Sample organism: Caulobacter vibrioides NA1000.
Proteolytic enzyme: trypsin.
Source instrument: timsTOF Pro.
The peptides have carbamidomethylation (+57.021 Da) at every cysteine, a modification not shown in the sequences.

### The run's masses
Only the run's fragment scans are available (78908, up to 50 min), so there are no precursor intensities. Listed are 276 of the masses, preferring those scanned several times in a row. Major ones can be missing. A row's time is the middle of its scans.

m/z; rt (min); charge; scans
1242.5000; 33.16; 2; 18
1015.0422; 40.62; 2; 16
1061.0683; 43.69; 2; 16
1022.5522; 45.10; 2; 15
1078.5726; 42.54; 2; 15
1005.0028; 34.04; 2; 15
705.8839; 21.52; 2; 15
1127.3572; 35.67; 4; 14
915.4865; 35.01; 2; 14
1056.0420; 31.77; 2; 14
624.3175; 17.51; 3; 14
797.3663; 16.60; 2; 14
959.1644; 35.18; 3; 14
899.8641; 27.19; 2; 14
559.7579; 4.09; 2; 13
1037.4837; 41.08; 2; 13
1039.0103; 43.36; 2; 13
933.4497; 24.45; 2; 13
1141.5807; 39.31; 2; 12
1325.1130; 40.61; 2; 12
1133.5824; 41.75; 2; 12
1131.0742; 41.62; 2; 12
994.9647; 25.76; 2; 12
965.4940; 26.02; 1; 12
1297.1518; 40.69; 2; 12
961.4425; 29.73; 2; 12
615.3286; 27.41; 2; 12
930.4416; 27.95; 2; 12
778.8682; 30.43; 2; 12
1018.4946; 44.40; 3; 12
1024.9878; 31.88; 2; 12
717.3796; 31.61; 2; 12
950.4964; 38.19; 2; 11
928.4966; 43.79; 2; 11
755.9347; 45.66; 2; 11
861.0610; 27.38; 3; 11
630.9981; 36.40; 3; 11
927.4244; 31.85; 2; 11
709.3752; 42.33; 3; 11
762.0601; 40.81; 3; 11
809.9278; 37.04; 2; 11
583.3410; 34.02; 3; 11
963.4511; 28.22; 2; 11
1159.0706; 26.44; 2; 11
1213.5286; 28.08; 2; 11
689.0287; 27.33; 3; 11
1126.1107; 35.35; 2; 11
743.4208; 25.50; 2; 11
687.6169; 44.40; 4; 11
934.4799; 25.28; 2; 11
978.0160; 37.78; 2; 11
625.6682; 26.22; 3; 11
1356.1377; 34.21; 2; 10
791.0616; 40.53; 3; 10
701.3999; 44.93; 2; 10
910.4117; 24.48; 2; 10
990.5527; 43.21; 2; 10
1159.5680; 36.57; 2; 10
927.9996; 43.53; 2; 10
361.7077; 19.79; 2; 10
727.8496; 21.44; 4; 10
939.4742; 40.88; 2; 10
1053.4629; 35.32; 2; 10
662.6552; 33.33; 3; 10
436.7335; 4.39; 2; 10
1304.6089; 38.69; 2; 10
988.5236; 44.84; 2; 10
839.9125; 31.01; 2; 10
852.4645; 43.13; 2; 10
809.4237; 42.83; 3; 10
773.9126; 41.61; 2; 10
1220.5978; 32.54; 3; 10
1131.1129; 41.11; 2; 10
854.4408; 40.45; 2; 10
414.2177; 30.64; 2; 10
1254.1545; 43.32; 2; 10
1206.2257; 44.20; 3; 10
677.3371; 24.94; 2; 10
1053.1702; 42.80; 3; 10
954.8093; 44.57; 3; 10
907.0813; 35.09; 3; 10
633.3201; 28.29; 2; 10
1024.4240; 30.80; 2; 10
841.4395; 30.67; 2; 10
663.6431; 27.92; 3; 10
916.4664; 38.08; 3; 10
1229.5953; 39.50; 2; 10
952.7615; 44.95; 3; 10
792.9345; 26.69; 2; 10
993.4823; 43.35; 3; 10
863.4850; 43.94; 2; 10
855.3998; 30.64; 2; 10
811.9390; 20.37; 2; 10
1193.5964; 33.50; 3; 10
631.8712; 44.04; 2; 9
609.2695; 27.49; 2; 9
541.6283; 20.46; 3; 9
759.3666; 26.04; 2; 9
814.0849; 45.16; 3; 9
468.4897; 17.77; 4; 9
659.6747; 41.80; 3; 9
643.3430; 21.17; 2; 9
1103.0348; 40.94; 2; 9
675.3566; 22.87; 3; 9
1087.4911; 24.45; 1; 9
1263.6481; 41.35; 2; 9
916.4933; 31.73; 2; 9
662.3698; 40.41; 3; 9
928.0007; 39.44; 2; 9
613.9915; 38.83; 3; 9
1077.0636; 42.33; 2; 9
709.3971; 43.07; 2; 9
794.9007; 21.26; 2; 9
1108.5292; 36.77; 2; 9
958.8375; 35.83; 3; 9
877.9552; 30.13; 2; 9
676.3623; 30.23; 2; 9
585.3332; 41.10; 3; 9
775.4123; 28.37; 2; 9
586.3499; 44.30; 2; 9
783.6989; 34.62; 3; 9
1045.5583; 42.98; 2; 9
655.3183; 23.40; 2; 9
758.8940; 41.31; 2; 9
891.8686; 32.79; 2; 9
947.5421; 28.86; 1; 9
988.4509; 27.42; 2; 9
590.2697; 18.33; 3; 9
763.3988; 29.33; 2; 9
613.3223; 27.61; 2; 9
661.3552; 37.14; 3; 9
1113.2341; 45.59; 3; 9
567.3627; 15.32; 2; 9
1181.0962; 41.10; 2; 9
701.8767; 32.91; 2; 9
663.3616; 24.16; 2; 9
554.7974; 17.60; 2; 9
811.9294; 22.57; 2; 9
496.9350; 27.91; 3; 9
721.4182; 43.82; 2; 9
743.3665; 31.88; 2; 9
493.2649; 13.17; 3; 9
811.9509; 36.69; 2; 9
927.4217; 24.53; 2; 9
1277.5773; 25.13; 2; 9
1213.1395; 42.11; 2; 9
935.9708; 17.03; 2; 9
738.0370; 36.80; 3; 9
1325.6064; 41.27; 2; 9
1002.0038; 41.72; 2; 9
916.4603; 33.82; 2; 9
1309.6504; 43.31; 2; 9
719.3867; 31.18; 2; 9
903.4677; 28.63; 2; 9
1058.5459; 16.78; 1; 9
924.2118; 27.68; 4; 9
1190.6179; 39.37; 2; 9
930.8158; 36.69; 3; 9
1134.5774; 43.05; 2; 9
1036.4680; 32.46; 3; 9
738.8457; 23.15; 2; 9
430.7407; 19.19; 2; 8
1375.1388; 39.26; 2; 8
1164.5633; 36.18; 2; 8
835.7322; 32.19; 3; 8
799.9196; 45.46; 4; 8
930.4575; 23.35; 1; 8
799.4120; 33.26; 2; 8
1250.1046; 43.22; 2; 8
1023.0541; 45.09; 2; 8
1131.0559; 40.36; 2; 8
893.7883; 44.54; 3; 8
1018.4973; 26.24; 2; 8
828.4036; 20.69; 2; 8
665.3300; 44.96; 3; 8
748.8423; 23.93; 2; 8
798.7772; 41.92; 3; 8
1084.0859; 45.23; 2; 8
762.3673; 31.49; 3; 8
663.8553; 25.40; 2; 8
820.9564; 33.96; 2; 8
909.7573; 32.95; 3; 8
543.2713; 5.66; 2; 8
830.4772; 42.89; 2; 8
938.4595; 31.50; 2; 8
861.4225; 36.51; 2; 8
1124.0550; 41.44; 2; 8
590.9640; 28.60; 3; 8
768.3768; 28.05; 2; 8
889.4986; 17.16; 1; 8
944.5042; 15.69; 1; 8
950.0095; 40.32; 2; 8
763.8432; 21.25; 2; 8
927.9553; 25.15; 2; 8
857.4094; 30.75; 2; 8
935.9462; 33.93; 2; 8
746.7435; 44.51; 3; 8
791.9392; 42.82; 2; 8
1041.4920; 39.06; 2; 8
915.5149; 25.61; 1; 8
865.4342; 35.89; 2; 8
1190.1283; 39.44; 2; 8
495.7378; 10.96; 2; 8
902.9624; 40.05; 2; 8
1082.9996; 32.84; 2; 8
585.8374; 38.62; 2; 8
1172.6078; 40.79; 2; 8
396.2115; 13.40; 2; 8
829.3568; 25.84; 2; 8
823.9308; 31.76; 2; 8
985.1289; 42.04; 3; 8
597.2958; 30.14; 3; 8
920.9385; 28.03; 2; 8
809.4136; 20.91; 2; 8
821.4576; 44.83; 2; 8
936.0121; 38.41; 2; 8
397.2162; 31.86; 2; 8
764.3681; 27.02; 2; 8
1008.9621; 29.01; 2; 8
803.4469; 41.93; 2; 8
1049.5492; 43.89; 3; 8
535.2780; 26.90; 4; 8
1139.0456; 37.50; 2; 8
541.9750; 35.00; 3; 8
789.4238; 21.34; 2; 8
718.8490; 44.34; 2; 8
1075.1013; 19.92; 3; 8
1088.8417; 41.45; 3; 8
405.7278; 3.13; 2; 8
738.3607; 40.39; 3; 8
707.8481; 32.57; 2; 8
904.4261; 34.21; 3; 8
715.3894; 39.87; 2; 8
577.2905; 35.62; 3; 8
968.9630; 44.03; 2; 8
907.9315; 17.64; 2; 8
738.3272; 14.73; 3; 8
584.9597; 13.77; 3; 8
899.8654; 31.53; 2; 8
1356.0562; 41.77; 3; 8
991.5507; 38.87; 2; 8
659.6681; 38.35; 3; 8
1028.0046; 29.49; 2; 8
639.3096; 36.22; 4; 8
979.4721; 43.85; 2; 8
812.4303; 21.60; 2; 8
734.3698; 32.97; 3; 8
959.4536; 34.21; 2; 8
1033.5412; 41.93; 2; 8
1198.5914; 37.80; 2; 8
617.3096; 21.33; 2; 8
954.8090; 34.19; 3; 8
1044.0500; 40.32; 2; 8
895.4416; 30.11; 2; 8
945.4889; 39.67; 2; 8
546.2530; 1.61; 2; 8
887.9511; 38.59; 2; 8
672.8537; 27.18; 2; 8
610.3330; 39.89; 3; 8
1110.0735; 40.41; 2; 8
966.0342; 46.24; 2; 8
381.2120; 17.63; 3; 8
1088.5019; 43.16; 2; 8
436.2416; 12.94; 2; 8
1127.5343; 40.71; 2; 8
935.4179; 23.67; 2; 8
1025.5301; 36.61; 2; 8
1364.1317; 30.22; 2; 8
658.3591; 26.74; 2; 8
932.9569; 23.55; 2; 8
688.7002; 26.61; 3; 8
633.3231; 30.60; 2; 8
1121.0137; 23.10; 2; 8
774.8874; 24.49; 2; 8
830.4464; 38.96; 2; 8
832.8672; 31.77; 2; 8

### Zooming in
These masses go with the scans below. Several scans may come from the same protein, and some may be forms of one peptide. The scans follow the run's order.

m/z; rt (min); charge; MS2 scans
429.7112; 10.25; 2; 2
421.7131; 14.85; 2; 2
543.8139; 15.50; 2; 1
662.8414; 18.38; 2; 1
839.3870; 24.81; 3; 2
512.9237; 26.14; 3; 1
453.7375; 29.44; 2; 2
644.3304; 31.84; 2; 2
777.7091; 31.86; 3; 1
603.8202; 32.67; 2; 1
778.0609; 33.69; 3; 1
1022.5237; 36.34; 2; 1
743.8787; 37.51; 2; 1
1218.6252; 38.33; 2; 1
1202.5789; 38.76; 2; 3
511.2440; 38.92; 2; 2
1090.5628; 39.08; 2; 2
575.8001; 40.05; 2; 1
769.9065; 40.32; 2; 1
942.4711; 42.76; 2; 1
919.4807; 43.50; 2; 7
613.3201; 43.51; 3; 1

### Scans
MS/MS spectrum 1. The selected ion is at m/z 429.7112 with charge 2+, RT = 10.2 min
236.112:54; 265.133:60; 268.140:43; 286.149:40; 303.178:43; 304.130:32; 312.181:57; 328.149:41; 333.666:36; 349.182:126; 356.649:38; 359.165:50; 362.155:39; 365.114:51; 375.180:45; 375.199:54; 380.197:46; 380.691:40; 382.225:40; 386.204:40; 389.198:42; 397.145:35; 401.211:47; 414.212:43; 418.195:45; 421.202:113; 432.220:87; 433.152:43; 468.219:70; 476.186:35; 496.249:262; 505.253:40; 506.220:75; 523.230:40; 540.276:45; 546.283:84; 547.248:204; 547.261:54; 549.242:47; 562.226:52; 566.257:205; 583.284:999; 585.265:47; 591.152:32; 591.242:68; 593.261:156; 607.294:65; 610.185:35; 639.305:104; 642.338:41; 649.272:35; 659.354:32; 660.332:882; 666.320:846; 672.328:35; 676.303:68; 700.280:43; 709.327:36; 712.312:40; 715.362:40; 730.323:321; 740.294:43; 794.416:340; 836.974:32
Fragment matches:
ion	m/z
y3	349.182
y4	496.249
y5	583.284
y6	730.323
y5-NH3	566.257
y6-CH4SO	666.320
y6-H2O	712.312
precursor-NH3²⁺	421.202
Possible identities: {"KM[Oxidation]SFSSR": "95%"}

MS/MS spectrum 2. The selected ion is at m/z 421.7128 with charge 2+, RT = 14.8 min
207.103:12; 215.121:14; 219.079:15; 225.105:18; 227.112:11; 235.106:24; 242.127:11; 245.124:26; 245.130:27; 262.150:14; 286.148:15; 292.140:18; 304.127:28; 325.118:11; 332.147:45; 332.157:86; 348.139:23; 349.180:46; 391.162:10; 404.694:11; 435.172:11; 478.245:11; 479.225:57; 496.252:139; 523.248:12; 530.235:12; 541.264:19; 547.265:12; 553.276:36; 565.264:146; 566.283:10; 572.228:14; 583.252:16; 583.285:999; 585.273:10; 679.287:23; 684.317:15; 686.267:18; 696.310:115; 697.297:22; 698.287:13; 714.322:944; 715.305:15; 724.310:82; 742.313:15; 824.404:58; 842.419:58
Relative to scan 1, the neutral mass is about 16.00 Da lighter. Shared peaks include scan 1's y3, y4 and y5. Shifted by that mass: that scan's y6 to 714.322.
Fragment matches:
ion	m/z
y2	262.150
y3	349.180
y4	496.252
y5	583.285
y5²⁺	292.140
y6	714.322
y2-NH3	245.124
y3-NH3	332.157
y4-H2O	478.245
y4-NH3	479.225
y5-H2O	565.264
y6-H2O	696.310
y6-NH3	697.297
precursor	842.419
int MS	219.079
int SF	235.106
Possible identities: {"KMSFSSR": "99%"}

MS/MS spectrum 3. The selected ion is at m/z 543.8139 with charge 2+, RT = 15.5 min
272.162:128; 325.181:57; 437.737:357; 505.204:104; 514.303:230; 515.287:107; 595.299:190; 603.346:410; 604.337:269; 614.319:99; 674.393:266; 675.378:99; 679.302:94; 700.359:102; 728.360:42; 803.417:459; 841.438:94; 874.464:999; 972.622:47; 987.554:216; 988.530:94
Fragment matches:
ion	m/z
y5	603.346
y6	674.393
y7	803.417
y8	874.464
y8²⁺	437.737
y9	987.554
b8	841.438
Possible identities: {"VLAEANDKVK": "99%"}

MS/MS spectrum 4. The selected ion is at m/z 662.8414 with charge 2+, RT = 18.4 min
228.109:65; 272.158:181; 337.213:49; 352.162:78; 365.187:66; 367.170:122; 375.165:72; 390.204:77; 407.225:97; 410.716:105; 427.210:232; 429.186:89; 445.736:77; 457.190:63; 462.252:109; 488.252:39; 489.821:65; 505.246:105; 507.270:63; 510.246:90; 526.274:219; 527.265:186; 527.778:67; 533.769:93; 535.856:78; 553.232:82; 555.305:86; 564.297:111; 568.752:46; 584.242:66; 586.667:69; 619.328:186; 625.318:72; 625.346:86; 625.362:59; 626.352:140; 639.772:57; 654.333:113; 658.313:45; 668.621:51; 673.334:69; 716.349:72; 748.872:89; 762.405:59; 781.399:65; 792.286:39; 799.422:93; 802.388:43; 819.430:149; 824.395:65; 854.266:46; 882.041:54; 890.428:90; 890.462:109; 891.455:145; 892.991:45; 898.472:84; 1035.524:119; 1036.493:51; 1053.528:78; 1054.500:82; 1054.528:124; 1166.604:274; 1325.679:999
Fragment matches:
ion	m/z
y3	427.210
y4	526.274
y5	625.346
y6	762.405
y7	819.430
y8	890.462
y8²⁺	445.736
y9	1053.528
y9²⁺	527.265
y10	1166.604
y11²⁺	619.328
b3	272.158
b8	799.422
b9	898.472
b10	1035.524
y7-NH3	802.388
y9-NH3	1036.493
b5-H2O	488.252
b8-H2O	781.399
precursor-NH3²⁺	654.333
int VHD	352.162
int YAGH	429.186
Possible identities: {"SALYAGHVVHDR": "99%"}

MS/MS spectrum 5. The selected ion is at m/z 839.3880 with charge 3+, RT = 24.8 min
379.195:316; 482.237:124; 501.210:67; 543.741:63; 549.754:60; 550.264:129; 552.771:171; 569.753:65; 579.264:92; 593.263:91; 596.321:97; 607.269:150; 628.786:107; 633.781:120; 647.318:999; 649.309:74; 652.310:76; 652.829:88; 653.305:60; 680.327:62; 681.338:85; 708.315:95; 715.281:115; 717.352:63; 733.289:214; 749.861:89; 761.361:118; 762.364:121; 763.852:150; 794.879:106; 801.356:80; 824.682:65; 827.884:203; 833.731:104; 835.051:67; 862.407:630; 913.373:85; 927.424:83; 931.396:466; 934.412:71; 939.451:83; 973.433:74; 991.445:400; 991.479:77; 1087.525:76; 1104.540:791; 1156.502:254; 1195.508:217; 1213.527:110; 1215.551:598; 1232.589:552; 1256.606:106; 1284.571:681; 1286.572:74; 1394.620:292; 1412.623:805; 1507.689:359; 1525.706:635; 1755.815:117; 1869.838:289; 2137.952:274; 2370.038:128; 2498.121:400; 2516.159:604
Fragment matches: no assignments
Possible identities: not identified

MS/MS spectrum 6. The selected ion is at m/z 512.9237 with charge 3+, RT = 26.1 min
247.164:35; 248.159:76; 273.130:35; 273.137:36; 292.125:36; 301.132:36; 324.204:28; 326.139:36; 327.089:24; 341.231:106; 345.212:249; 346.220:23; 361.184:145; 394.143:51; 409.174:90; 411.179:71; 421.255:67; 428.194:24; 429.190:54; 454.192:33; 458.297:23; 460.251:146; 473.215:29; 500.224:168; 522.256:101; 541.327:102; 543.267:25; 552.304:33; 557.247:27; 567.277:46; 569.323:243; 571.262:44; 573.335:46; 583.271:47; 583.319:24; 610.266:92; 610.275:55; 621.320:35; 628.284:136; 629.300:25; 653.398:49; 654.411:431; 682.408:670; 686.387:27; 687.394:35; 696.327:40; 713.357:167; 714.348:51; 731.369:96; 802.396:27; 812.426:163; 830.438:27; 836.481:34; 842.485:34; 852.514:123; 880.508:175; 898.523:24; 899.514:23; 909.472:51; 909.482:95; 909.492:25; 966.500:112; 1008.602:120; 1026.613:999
Fragment matches: no assignments
Possible identities: no reliable match

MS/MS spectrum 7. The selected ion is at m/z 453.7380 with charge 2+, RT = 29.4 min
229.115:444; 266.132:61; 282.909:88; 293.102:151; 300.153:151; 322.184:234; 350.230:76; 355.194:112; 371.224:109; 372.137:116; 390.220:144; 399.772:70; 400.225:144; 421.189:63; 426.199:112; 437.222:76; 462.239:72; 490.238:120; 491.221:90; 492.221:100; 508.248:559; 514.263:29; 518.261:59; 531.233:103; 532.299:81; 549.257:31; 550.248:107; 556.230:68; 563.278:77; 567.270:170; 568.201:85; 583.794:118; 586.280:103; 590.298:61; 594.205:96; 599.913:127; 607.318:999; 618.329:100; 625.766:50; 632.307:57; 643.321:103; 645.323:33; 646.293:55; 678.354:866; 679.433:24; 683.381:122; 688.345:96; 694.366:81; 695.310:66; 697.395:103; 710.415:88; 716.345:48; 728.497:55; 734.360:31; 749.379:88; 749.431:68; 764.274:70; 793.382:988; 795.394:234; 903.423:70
Fragment matches:
ion	m/z
y2	322.184
y3	437.222
y4	508.248
y5	607.318
y6	678.354
y7	793.382
b2	229.115
b3	300.153
y4-H2O	490.238
y4-NH3	491.221
y5-NH3	590.298
b6-H2O	567.270
Possible identities: {"IDAVADFR": "99%"}

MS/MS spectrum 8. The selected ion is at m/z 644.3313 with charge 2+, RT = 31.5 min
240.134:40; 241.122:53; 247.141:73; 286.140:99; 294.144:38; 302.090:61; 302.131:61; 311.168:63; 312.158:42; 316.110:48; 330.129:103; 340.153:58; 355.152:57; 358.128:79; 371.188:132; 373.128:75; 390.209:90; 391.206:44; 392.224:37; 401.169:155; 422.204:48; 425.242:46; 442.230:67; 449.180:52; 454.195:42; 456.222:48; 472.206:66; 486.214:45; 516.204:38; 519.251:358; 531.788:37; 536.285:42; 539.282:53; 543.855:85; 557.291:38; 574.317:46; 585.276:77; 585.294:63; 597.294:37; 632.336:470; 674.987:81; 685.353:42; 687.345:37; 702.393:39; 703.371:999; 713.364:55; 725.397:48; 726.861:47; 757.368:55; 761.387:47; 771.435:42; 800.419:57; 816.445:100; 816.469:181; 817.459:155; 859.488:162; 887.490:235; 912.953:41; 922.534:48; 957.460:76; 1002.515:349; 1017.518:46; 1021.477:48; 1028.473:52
Fragment matches:
ion	m/z
y3	390.209
y4	519.251
y5	632.336
y6	703.371
y7	816.469
y8	887.490
y9	1002.515
b3	286.140
b4	401.169
b5	472.206
b6	585.294
y6-H2O	685.353
b5-H2O	454.195
a6	557.291
int DVD	330.129
Possible identities: {"ADVDALALESQR": "99%"}

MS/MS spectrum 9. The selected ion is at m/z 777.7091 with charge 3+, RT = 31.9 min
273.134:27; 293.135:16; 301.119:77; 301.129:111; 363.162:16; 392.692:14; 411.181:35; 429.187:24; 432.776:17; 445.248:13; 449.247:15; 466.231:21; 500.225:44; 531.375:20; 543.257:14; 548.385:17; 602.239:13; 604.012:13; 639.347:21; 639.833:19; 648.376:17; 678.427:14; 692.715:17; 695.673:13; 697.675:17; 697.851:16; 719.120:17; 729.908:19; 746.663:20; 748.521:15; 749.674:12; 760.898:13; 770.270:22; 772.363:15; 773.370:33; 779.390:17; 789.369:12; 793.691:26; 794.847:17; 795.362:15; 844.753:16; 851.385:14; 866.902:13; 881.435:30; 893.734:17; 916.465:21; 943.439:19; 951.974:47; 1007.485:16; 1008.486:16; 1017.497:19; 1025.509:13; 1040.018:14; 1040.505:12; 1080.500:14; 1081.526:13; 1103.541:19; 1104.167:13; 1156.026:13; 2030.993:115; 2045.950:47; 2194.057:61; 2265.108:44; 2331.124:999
Fragment matches:
ion	m/z
y6	795.362
y16²⁺	916.465
y17²⁺	951.974
y18	2030.993
y19	2194.057
b2	301.129
b3	429.187
b4	500.225
y18-NH3²⁺	1007.485
b3-H2O	411.181
a2	273.134
precursor	2331.124
Possible identities: {"HYQAAGPVDDNVLRDNYIDR": "90%"}

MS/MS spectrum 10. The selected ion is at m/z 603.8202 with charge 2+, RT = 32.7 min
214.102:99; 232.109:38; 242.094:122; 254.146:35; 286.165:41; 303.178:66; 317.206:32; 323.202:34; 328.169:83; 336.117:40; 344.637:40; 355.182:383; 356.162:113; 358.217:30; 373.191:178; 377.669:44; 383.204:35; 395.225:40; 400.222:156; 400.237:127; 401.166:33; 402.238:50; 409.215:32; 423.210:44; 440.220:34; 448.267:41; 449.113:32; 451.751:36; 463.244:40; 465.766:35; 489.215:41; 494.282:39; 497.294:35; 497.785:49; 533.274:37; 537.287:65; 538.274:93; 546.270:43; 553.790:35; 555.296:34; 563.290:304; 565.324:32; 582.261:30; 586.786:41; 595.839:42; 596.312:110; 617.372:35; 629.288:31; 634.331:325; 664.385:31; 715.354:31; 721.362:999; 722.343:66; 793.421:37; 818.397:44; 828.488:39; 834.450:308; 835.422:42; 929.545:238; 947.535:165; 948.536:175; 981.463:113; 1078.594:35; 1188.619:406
Fragment matches:
ion	m/z
y2	303.178
y3	400.237
y4	563.290
y5	634.331
y6	721.362
y7	834.450
y8	947.535
b3	373.191
y3-NH3	383.204
y4-NH3	546.270
y7-NH3²⁺	409.215
b2-H2O	242.094
b3-H2O	355.182
b3-NH3	356.162
b5-H2O	555.296
a2	232.109
int MLL	358.217
y8 M+1	948.536
Possible identities: {"QMLLSAYPQR": "99%"}

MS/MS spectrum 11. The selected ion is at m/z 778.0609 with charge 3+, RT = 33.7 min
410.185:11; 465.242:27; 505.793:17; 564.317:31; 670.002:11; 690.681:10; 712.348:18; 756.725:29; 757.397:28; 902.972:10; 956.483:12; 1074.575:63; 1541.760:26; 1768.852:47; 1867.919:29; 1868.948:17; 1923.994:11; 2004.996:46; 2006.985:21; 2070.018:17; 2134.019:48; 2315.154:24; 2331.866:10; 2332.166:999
Fragment matches:
ion	m/z
y9	1074.575
y15	1768.852
y16	1867.919
y17	2004.996
y18	2134.019
b4	465.242
b5	564.317
b17	1923.994
y18-CH4SO	2070.018
precursor-CH4SO³⁺	756.725
precursor	2332.166
Possible identities: {"VVEHVDITSYDARPIIDSM[Oxidation]R": "90%"}

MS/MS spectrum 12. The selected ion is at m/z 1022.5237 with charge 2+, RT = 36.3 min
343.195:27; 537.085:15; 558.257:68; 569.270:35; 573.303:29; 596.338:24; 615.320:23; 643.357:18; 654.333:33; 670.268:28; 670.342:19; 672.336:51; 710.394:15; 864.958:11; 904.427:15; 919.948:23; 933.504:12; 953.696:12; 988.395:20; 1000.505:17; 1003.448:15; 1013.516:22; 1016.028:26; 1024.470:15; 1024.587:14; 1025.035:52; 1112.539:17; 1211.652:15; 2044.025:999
Fragment matches:
ion	m/z
y6	615.320
y7	672.336
y12	1211.652
b7	670.342
b9	904.427
b11	1112.539
y7-H2O	654.333
precursor-H2O²⁺	1013.516
precursor	2044.025
Possible identities: {"TPTAGELYAAHFLGPQGSAR": "90%"}

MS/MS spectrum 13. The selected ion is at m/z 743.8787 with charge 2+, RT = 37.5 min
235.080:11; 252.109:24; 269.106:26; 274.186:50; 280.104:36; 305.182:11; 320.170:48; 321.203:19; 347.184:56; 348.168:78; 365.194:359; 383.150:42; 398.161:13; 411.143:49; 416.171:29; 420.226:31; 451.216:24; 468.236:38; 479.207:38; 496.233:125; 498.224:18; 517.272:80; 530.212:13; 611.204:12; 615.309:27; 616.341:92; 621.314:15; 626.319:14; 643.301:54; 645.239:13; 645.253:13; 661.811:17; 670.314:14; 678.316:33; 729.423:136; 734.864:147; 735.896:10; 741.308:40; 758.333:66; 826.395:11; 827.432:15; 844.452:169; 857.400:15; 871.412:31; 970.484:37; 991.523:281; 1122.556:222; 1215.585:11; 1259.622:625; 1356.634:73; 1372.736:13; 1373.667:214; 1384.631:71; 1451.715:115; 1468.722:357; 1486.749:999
Fragment matches:
ion	m/z
y2	274.186
y4	517.272
y5	616.341
y6	729.423
y7	844.452
y8	991.523
y9	1122.556
y10	1259.622
y11	1373.667
b3	365.194
b4	496.233
b5	643.301
b6	758.333
b7	871.412
b8	970.484
y7-NH3	827.432
y10-H2O²⁺	621.314
y11-NH3	1356.634
b3-H2O	347.184
b3-NH3	348.168
b4-NH3	479.207
b6-NH3	741.308
a4	468.236
a5	615.309
precursor-H2O²⁺	734.864
precursor	1486.749
int NH	252.109
int HM	269.106
int NHM	383.150
Possible identities: {"INHMFDLVNEVR": "99%"}

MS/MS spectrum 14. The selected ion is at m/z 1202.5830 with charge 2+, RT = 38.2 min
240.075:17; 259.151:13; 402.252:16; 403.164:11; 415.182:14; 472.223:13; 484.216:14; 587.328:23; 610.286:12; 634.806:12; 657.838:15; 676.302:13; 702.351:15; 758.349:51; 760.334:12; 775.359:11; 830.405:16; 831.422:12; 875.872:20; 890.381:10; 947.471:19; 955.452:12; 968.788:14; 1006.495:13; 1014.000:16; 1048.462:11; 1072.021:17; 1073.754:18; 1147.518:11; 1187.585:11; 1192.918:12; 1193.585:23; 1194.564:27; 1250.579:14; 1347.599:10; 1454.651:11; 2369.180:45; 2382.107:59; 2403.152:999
Fragment matches: no assignments
Possible identities: unknown

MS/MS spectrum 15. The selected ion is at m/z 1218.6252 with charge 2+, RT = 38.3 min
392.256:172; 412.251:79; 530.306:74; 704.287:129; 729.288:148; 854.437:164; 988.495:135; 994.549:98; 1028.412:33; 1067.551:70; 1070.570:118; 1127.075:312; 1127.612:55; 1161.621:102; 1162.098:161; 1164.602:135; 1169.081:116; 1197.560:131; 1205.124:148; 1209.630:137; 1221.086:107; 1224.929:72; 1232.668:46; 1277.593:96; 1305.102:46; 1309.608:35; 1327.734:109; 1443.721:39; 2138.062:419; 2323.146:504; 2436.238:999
Fragment matches: no assignments
Possible identities: no reliable match

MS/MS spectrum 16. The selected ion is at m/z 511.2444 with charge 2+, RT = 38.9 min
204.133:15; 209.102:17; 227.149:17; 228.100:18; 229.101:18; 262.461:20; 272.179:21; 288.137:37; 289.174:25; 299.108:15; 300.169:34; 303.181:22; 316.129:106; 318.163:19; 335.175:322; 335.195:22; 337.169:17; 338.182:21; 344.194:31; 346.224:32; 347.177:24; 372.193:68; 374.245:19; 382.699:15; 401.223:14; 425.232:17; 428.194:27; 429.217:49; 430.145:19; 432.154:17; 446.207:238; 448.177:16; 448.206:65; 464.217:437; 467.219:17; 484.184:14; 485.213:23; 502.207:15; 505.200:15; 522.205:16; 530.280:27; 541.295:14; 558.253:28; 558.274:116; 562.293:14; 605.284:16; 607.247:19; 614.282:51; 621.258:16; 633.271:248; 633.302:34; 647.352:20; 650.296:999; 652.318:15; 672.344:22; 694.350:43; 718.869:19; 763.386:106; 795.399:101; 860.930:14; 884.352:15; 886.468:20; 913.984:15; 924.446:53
Fragment matches:
ion	m/z
y2	204.133
y3	335.175
y4	464.217
y5	650.296
y6	763.386
b3	372.193
b4	558.274
y4-H2O	446.207
y5-NH3	633.271
a3	344.194
a4	530.280
int WE-CO	288.137
int IW	300.169
int WE	316.129
int IWE	429.217
Possible identities: {"[Glu->pyro-Glu]-EFIWEMGK": "75%"}

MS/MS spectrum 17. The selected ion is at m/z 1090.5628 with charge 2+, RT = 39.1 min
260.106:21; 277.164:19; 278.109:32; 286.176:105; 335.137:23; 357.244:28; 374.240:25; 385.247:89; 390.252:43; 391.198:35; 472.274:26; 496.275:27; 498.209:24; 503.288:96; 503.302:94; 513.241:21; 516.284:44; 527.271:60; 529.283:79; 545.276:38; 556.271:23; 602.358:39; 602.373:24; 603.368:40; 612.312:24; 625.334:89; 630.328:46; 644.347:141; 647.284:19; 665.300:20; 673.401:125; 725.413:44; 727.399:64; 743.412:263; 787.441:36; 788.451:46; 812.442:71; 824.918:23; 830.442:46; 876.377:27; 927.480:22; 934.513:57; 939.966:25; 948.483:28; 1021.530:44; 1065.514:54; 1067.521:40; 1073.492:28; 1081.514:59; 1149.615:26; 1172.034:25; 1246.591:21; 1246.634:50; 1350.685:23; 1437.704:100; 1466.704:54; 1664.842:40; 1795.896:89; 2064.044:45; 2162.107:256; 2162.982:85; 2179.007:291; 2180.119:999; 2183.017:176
Fragment matches:
ion	m/z
y4	503.288
y5	602.358
y6	673.401
y7	787.441
y8	934.513
y9	1021.530
y10	1149.615
y13	1350.685
y14	1437.704
y16	1664.842
y17	1795.896
b3	286.176
b4	385.247
b5	516.284
b6	644.347
b7	743.412
b8	830.442
b13	1246.591
b7-H2O	725.413
b8-H2O	812.442
precursor	2180.119
Possible identities: {"TLAVMQVSGGSQSFNAVNTLR": "99%"}

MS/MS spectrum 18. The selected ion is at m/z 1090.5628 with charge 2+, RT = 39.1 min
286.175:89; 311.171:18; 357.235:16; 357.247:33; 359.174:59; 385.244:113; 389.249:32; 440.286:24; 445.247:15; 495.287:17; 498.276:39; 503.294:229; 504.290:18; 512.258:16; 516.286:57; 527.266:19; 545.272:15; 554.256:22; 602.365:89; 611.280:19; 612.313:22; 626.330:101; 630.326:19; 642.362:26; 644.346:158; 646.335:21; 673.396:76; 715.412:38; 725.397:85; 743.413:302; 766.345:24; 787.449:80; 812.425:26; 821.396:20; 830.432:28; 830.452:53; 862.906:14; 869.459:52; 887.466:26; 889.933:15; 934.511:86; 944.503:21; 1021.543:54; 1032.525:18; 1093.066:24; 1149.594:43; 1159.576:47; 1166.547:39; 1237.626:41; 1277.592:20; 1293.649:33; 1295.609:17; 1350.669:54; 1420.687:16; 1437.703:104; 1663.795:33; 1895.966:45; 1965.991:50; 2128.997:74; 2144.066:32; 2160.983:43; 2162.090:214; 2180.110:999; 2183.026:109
Same precursor as scan 17 and at about the same time. The peaks in common include that scan's y5, y6, y7, y8, y9, y10, y13 and y14.
Fragment matches:
ion	m/z
y3	389.249
y4	503.294
y5	602.365
y6	673.396
y7	787.449
y8	934.511
y9	1021.543
y10	1149.594
y12	1293.649
y13	1350.669
y14	1437.703
y19	1965.991
b3	286.175
b4	385.244
b5	516.286
b6	644.346
b7	743.413
b8	830.452
b9	887.466
b10	944.503
b12	1159.576
y14-NH3	1420.687
y17-NH3²⁺	889.933
b5-H2O	498.276
b6-H2O	626.330
b7-H2O	725.397
b8-H2O	812.425
b9-H2O	869.459
a4	357.247
a7	715.412
precursor	2180.110
int VMQ	359.174
Possible identities: {"TLAVMQVSGGSQSFNAVNTLR": "99%"}

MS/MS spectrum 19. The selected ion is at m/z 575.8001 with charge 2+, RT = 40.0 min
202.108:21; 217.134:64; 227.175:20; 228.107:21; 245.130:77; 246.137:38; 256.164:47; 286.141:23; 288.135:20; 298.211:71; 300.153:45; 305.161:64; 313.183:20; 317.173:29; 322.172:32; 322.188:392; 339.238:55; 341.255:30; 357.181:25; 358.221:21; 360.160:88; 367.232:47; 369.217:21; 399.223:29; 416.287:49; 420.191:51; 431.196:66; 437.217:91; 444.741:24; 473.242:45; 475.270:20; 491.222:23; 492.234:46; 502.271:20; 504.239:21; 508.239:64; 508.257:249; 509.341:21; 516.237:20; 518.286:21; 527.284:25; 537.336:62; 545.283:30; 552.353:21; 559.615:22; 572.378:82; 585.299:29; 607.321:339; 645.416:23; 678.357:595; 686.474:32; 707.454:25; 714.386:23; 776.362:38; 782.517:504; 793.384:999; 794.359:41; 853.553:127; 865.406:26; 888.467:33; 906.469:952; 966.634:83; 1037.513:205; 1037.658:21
Compared with scan 7, this peptide measures about 244.12 Da heavier. Shared peaks include that scan's y2, y3, y4, y5, y6 and y7. Moved by the same mass: scan 7's b2 to 473.242 (b4 here).
Fragment matches:
ion	m/z
y2	322.188
y3	437.217
y4	508.257
y5	607.321
y6	678.357
y7	793.384
y8	906.469
y9	1037.513
b2	245.130
b3	358.221
b4	473.242
b7	714.386
y2-NH3	305.161
y3-NH3	420.191
y4-NH3	491.222
y7-NH3	776.362
y8-H2O	888.467
y8-H2O²⁺	444.741
a2	217.134
int DAV	286.141
int MID	360.160
int IDAV	399.223
int MIDA	431.196
Possible identities: {"LMIDAVADFR": "99%"}

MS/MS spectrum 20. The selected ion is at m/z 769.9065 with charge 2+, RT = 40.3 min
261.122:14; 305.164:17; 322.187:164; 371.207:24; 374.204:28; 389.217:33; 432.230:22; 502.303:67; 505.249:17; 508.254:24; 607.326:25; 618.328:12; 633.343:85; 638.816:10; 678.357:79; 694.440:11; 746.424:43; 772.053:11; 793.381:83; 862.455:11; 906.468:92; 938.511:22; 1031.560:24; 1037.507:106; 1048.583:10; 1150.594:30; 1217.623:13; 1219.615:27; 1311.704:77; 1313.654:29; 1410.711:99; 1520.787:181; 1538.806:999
Against scan 19, this peptide measures about 388.21 Da heavier. The peaks in common include scan 19's y2, y4, y5, y6, y7, y8 and y9. Shifted by that mass: scan 19's b2 to 633.343 (b5 here), b3 to 746.424 (b6 here).
Fragment matches:
ion	m/z
y2	322.187
y4	508.254
y5	607.326
y6	678.357
y7	793.381
y8	906.468
y9	1037.507
y10	1150.594
y11	1313.654
y12	1410.711
b3	389.217
b4	502.303
b5	633.343
b6	746.424
b9	1031.560
b11	1217.623
y2-NH3	305.164
b3-H2O	371.207
precursor	1538.806
int PY	261.122
int PYLM	505.249
int PYLMI	618.328
Possible identities: {"KPYLMIDAVADFR": "99%"}

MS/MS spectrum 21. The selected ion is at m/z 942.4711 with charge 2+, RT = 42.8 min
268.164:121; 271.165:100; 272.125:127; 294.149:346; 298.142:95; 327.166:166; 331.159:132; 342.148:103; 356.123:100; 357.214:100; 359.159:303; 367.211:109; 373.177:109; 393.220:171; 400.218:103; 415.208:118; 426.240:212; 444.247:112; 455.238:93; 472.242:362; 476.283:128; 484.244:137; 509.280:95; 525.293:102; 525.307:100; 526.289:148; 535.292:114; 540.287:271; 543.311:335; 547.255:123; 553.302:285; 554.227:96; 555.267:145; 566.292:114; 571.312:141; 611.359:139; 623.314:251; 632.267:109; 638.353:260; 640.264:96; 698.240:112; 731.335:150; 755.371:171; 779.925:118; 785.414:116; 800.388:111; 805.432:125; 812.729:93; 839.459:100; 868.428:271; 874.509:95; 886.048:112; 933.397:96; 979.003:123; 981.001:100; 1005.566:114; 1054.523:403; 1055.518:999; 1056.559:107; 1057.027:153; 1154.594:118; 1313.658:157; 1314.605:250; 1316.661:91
Fragment matches:
ion	m/z
y2	294.149
y3	393.220
y4	540.287
y7	868.428
y9	1054.523
b3	272.125
b4	359.159
b5	472.242
b6	571.312
b7	731.335
b6-H2O	553.302
a5	444.247
int VSVN	400.218
Possible identities: {"GVDSIVCVSVNDVFVM[Oxidation]K": "99%"}

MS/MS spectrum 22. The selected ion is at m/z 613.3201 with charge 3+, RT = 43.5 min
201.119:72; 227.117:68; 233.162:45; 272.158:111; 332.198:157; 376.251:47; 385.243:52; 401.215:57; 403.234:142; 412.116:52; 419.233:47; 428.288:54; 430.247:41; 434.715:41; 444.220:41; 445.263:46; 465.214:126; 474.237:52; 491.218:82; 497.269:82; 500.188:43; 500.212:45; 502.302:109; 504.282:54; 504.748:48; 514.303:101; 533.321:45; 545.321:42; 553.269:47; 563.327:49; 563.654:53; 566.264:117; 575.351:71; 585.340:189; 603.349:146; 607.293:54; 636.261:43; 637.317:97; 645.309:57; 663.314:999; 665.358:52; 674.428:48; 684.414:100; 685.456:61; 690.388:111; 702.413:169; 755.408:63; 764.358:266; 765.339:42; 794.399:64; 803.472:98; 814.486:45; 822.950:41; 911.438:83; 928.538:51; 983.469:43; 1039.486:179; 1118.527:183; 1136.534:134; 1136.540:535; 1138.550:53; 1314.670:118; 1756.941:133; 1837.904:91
Fragment matches:
ion	m/z
y4	465.214
y5	566.264
y6	663.314
y7	764.358
y8	911.438
y10	1039.486
y11	1136.540
b3	272.158
b4	385.243
b6	603.349
b7	702.413
y6-H2O	645.309
y11-H2O	1118.527
b5-H2O	514.303
b6-H2O	585.340
b7-H2O	684.414
a6	575.351
a7	674.428
int ALF	332.198
int ALFA	403.234
int PGAFT	474.237
Possible identities: {"TVALFAVPGAFTPTCSAK": "99%"}

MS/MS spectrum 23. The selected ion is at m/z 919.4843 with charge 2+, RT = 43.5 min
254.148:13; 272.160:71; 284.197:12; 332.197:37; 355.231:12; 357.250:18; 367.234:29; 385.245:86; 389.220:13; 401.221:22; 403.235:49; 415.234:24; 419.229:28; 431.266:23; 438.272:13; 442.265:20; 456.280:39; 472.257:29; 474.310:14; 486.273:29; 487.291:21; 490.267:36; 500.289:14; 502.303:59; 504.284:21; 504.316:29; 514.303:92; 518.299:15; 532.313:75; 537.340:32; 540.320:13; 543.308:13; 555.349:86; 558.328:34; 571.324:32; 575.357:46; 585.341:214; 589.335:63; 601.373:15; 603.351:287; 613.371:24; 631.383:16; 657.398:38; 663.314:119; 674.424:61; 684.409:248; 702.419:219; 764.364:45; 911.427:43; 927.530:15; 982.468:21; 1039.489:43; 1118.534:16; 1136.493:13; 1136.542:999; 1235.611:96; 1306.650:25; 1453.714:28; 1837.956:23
Same neutral mass as scan 22, at another charge and at about the same time. Recurring here: that scan's b4, b6, b7, y6, y7, y8, y10 and y11.
Fragment matches:
ion	m/z
y6	663.314
y7	764.364
y8	911.427
y9	982.468
y10	1039.489
y11	1136.542
y12	1235.611
y13	1306.650
y14	1453.714
b3	272.160
b4	385.245
b5	532.313
b6	603.351
b7	702.419
b10	927.530
y11-H2O	1118.534
b3-H2O	254.148
b4-H2O	367.234
b5-H2O	514.303
b6-H2O	585.341
b7-H2O	684.409
a4	357.250
a5	504.316
a6	575.357
a7	674.424
precursor	1837.956
int VAL	284.197
int ALF	332.197
int ALFA	403.235
int FAVP	415.234
int VALF	431.266
Possible identities: {"TVALFAVPGAFTPTCSAK": "99%"}

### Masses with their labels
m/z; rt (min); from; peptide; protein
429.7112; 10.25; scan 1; KM[Oxidation]SFSSR; CC_0359
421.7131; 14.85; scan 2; KMSFSSR; CC_0359
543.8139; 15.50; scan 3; VLAEANDKVK; pleA
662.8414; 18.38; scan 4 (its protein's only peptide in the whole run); SALYAGHVVHDR; Ribosomal-protein-alanine acetyltransferase (A0A0H3CB59) (rests on one peptide)
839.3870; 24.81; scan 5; unknown; -
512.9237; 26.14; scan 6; unknown; -
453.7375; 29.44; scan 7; IDAVADFR; CC_0359
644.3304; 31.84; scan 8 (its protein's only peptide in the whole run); ADVDALALESQR; 3-ketoacyl-CoA thiolase (A0A0H3C4V4) (rests on one peptide)
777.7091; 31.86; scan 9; HYQAAGPVDDNVLRDNYIDR; CC_0359
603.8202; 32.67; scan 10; QMLLSAYPQR; NAD(P)H:FMN oxidoreductase family protein (A0A0H3C7J6)
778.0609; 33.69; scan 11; VVEHVDITSYDARPIIDSM[Oxidation]R; CC_0359
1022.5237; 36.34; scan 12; TPTAGELYAAHFLGPQGSAR; pleA
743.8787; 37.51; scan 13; INHMFDLVNEVR; NAD(P)H:FMN oxidoreductase family protein (A0A0H3C7J6)
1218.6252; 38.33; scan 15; unknown; -
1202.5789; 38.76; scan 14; unknown; -
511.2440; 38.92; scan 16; [Glu->pyro-Glu]-EFIWEMGK (uncertain); CC_0359, if the peptide is right
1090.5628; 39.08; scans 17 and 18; TLAVMQVSGGSQSFNAVNTLR; NADPH-dependent FMN reductase ArsH (A0A0H3C6Z4)
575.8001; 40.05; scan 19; LMIDAVADFR; CC_0359
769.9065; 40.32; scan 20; KPYLMIDAVADFR; CC_0359
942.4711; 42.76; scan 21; GVDSIVCVSVNDVFVM[Oxidation]K; Glutathione-dependent peroxiredoxin (A0A0H3CD91)
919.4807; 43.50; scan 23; TVALFAVPGAFTPTCSAK; Glutathione-dependent peroxiredoxin (A0A0H3CD91)
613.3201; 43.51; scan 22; TVALFAVPGAFTPTCSAK; Glutathione-dependent peroxiredoxin (A0A0H3CD91)

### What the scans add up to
- Scans 1, 2, 7, 9, 11, 19 and 20: 6 peptides of Deoxyhypusine synthase-like protein (CC_0359, Q9AB72). These scans cover residues 34-60, 129-148 and 239-251 of its 367 residues. Scan 16 may belong here too.
- Scans 3 and 12: 2 peptides of Soluble lytic transglycosylase PleA (pleA, A0A0H3CAD8). These scans cover residues 132-151 and 277-286 of its 288 residues.
- Scans 10 and 13: 2 peptides of NAD(P)H:FMN oxidoreductase family protein (CCNA_01516, A0A0H3C7J6). These scans cover residues 89-100 and 112-121 of its 210 residues.
- Scans 21, 22 and 23: 2 peptides of Glutathione-dependent peroxiredoxin (CCNA_03505, A0A0H3CD91). These scans cover residues 35-52 and 68-84 of its 160 residues.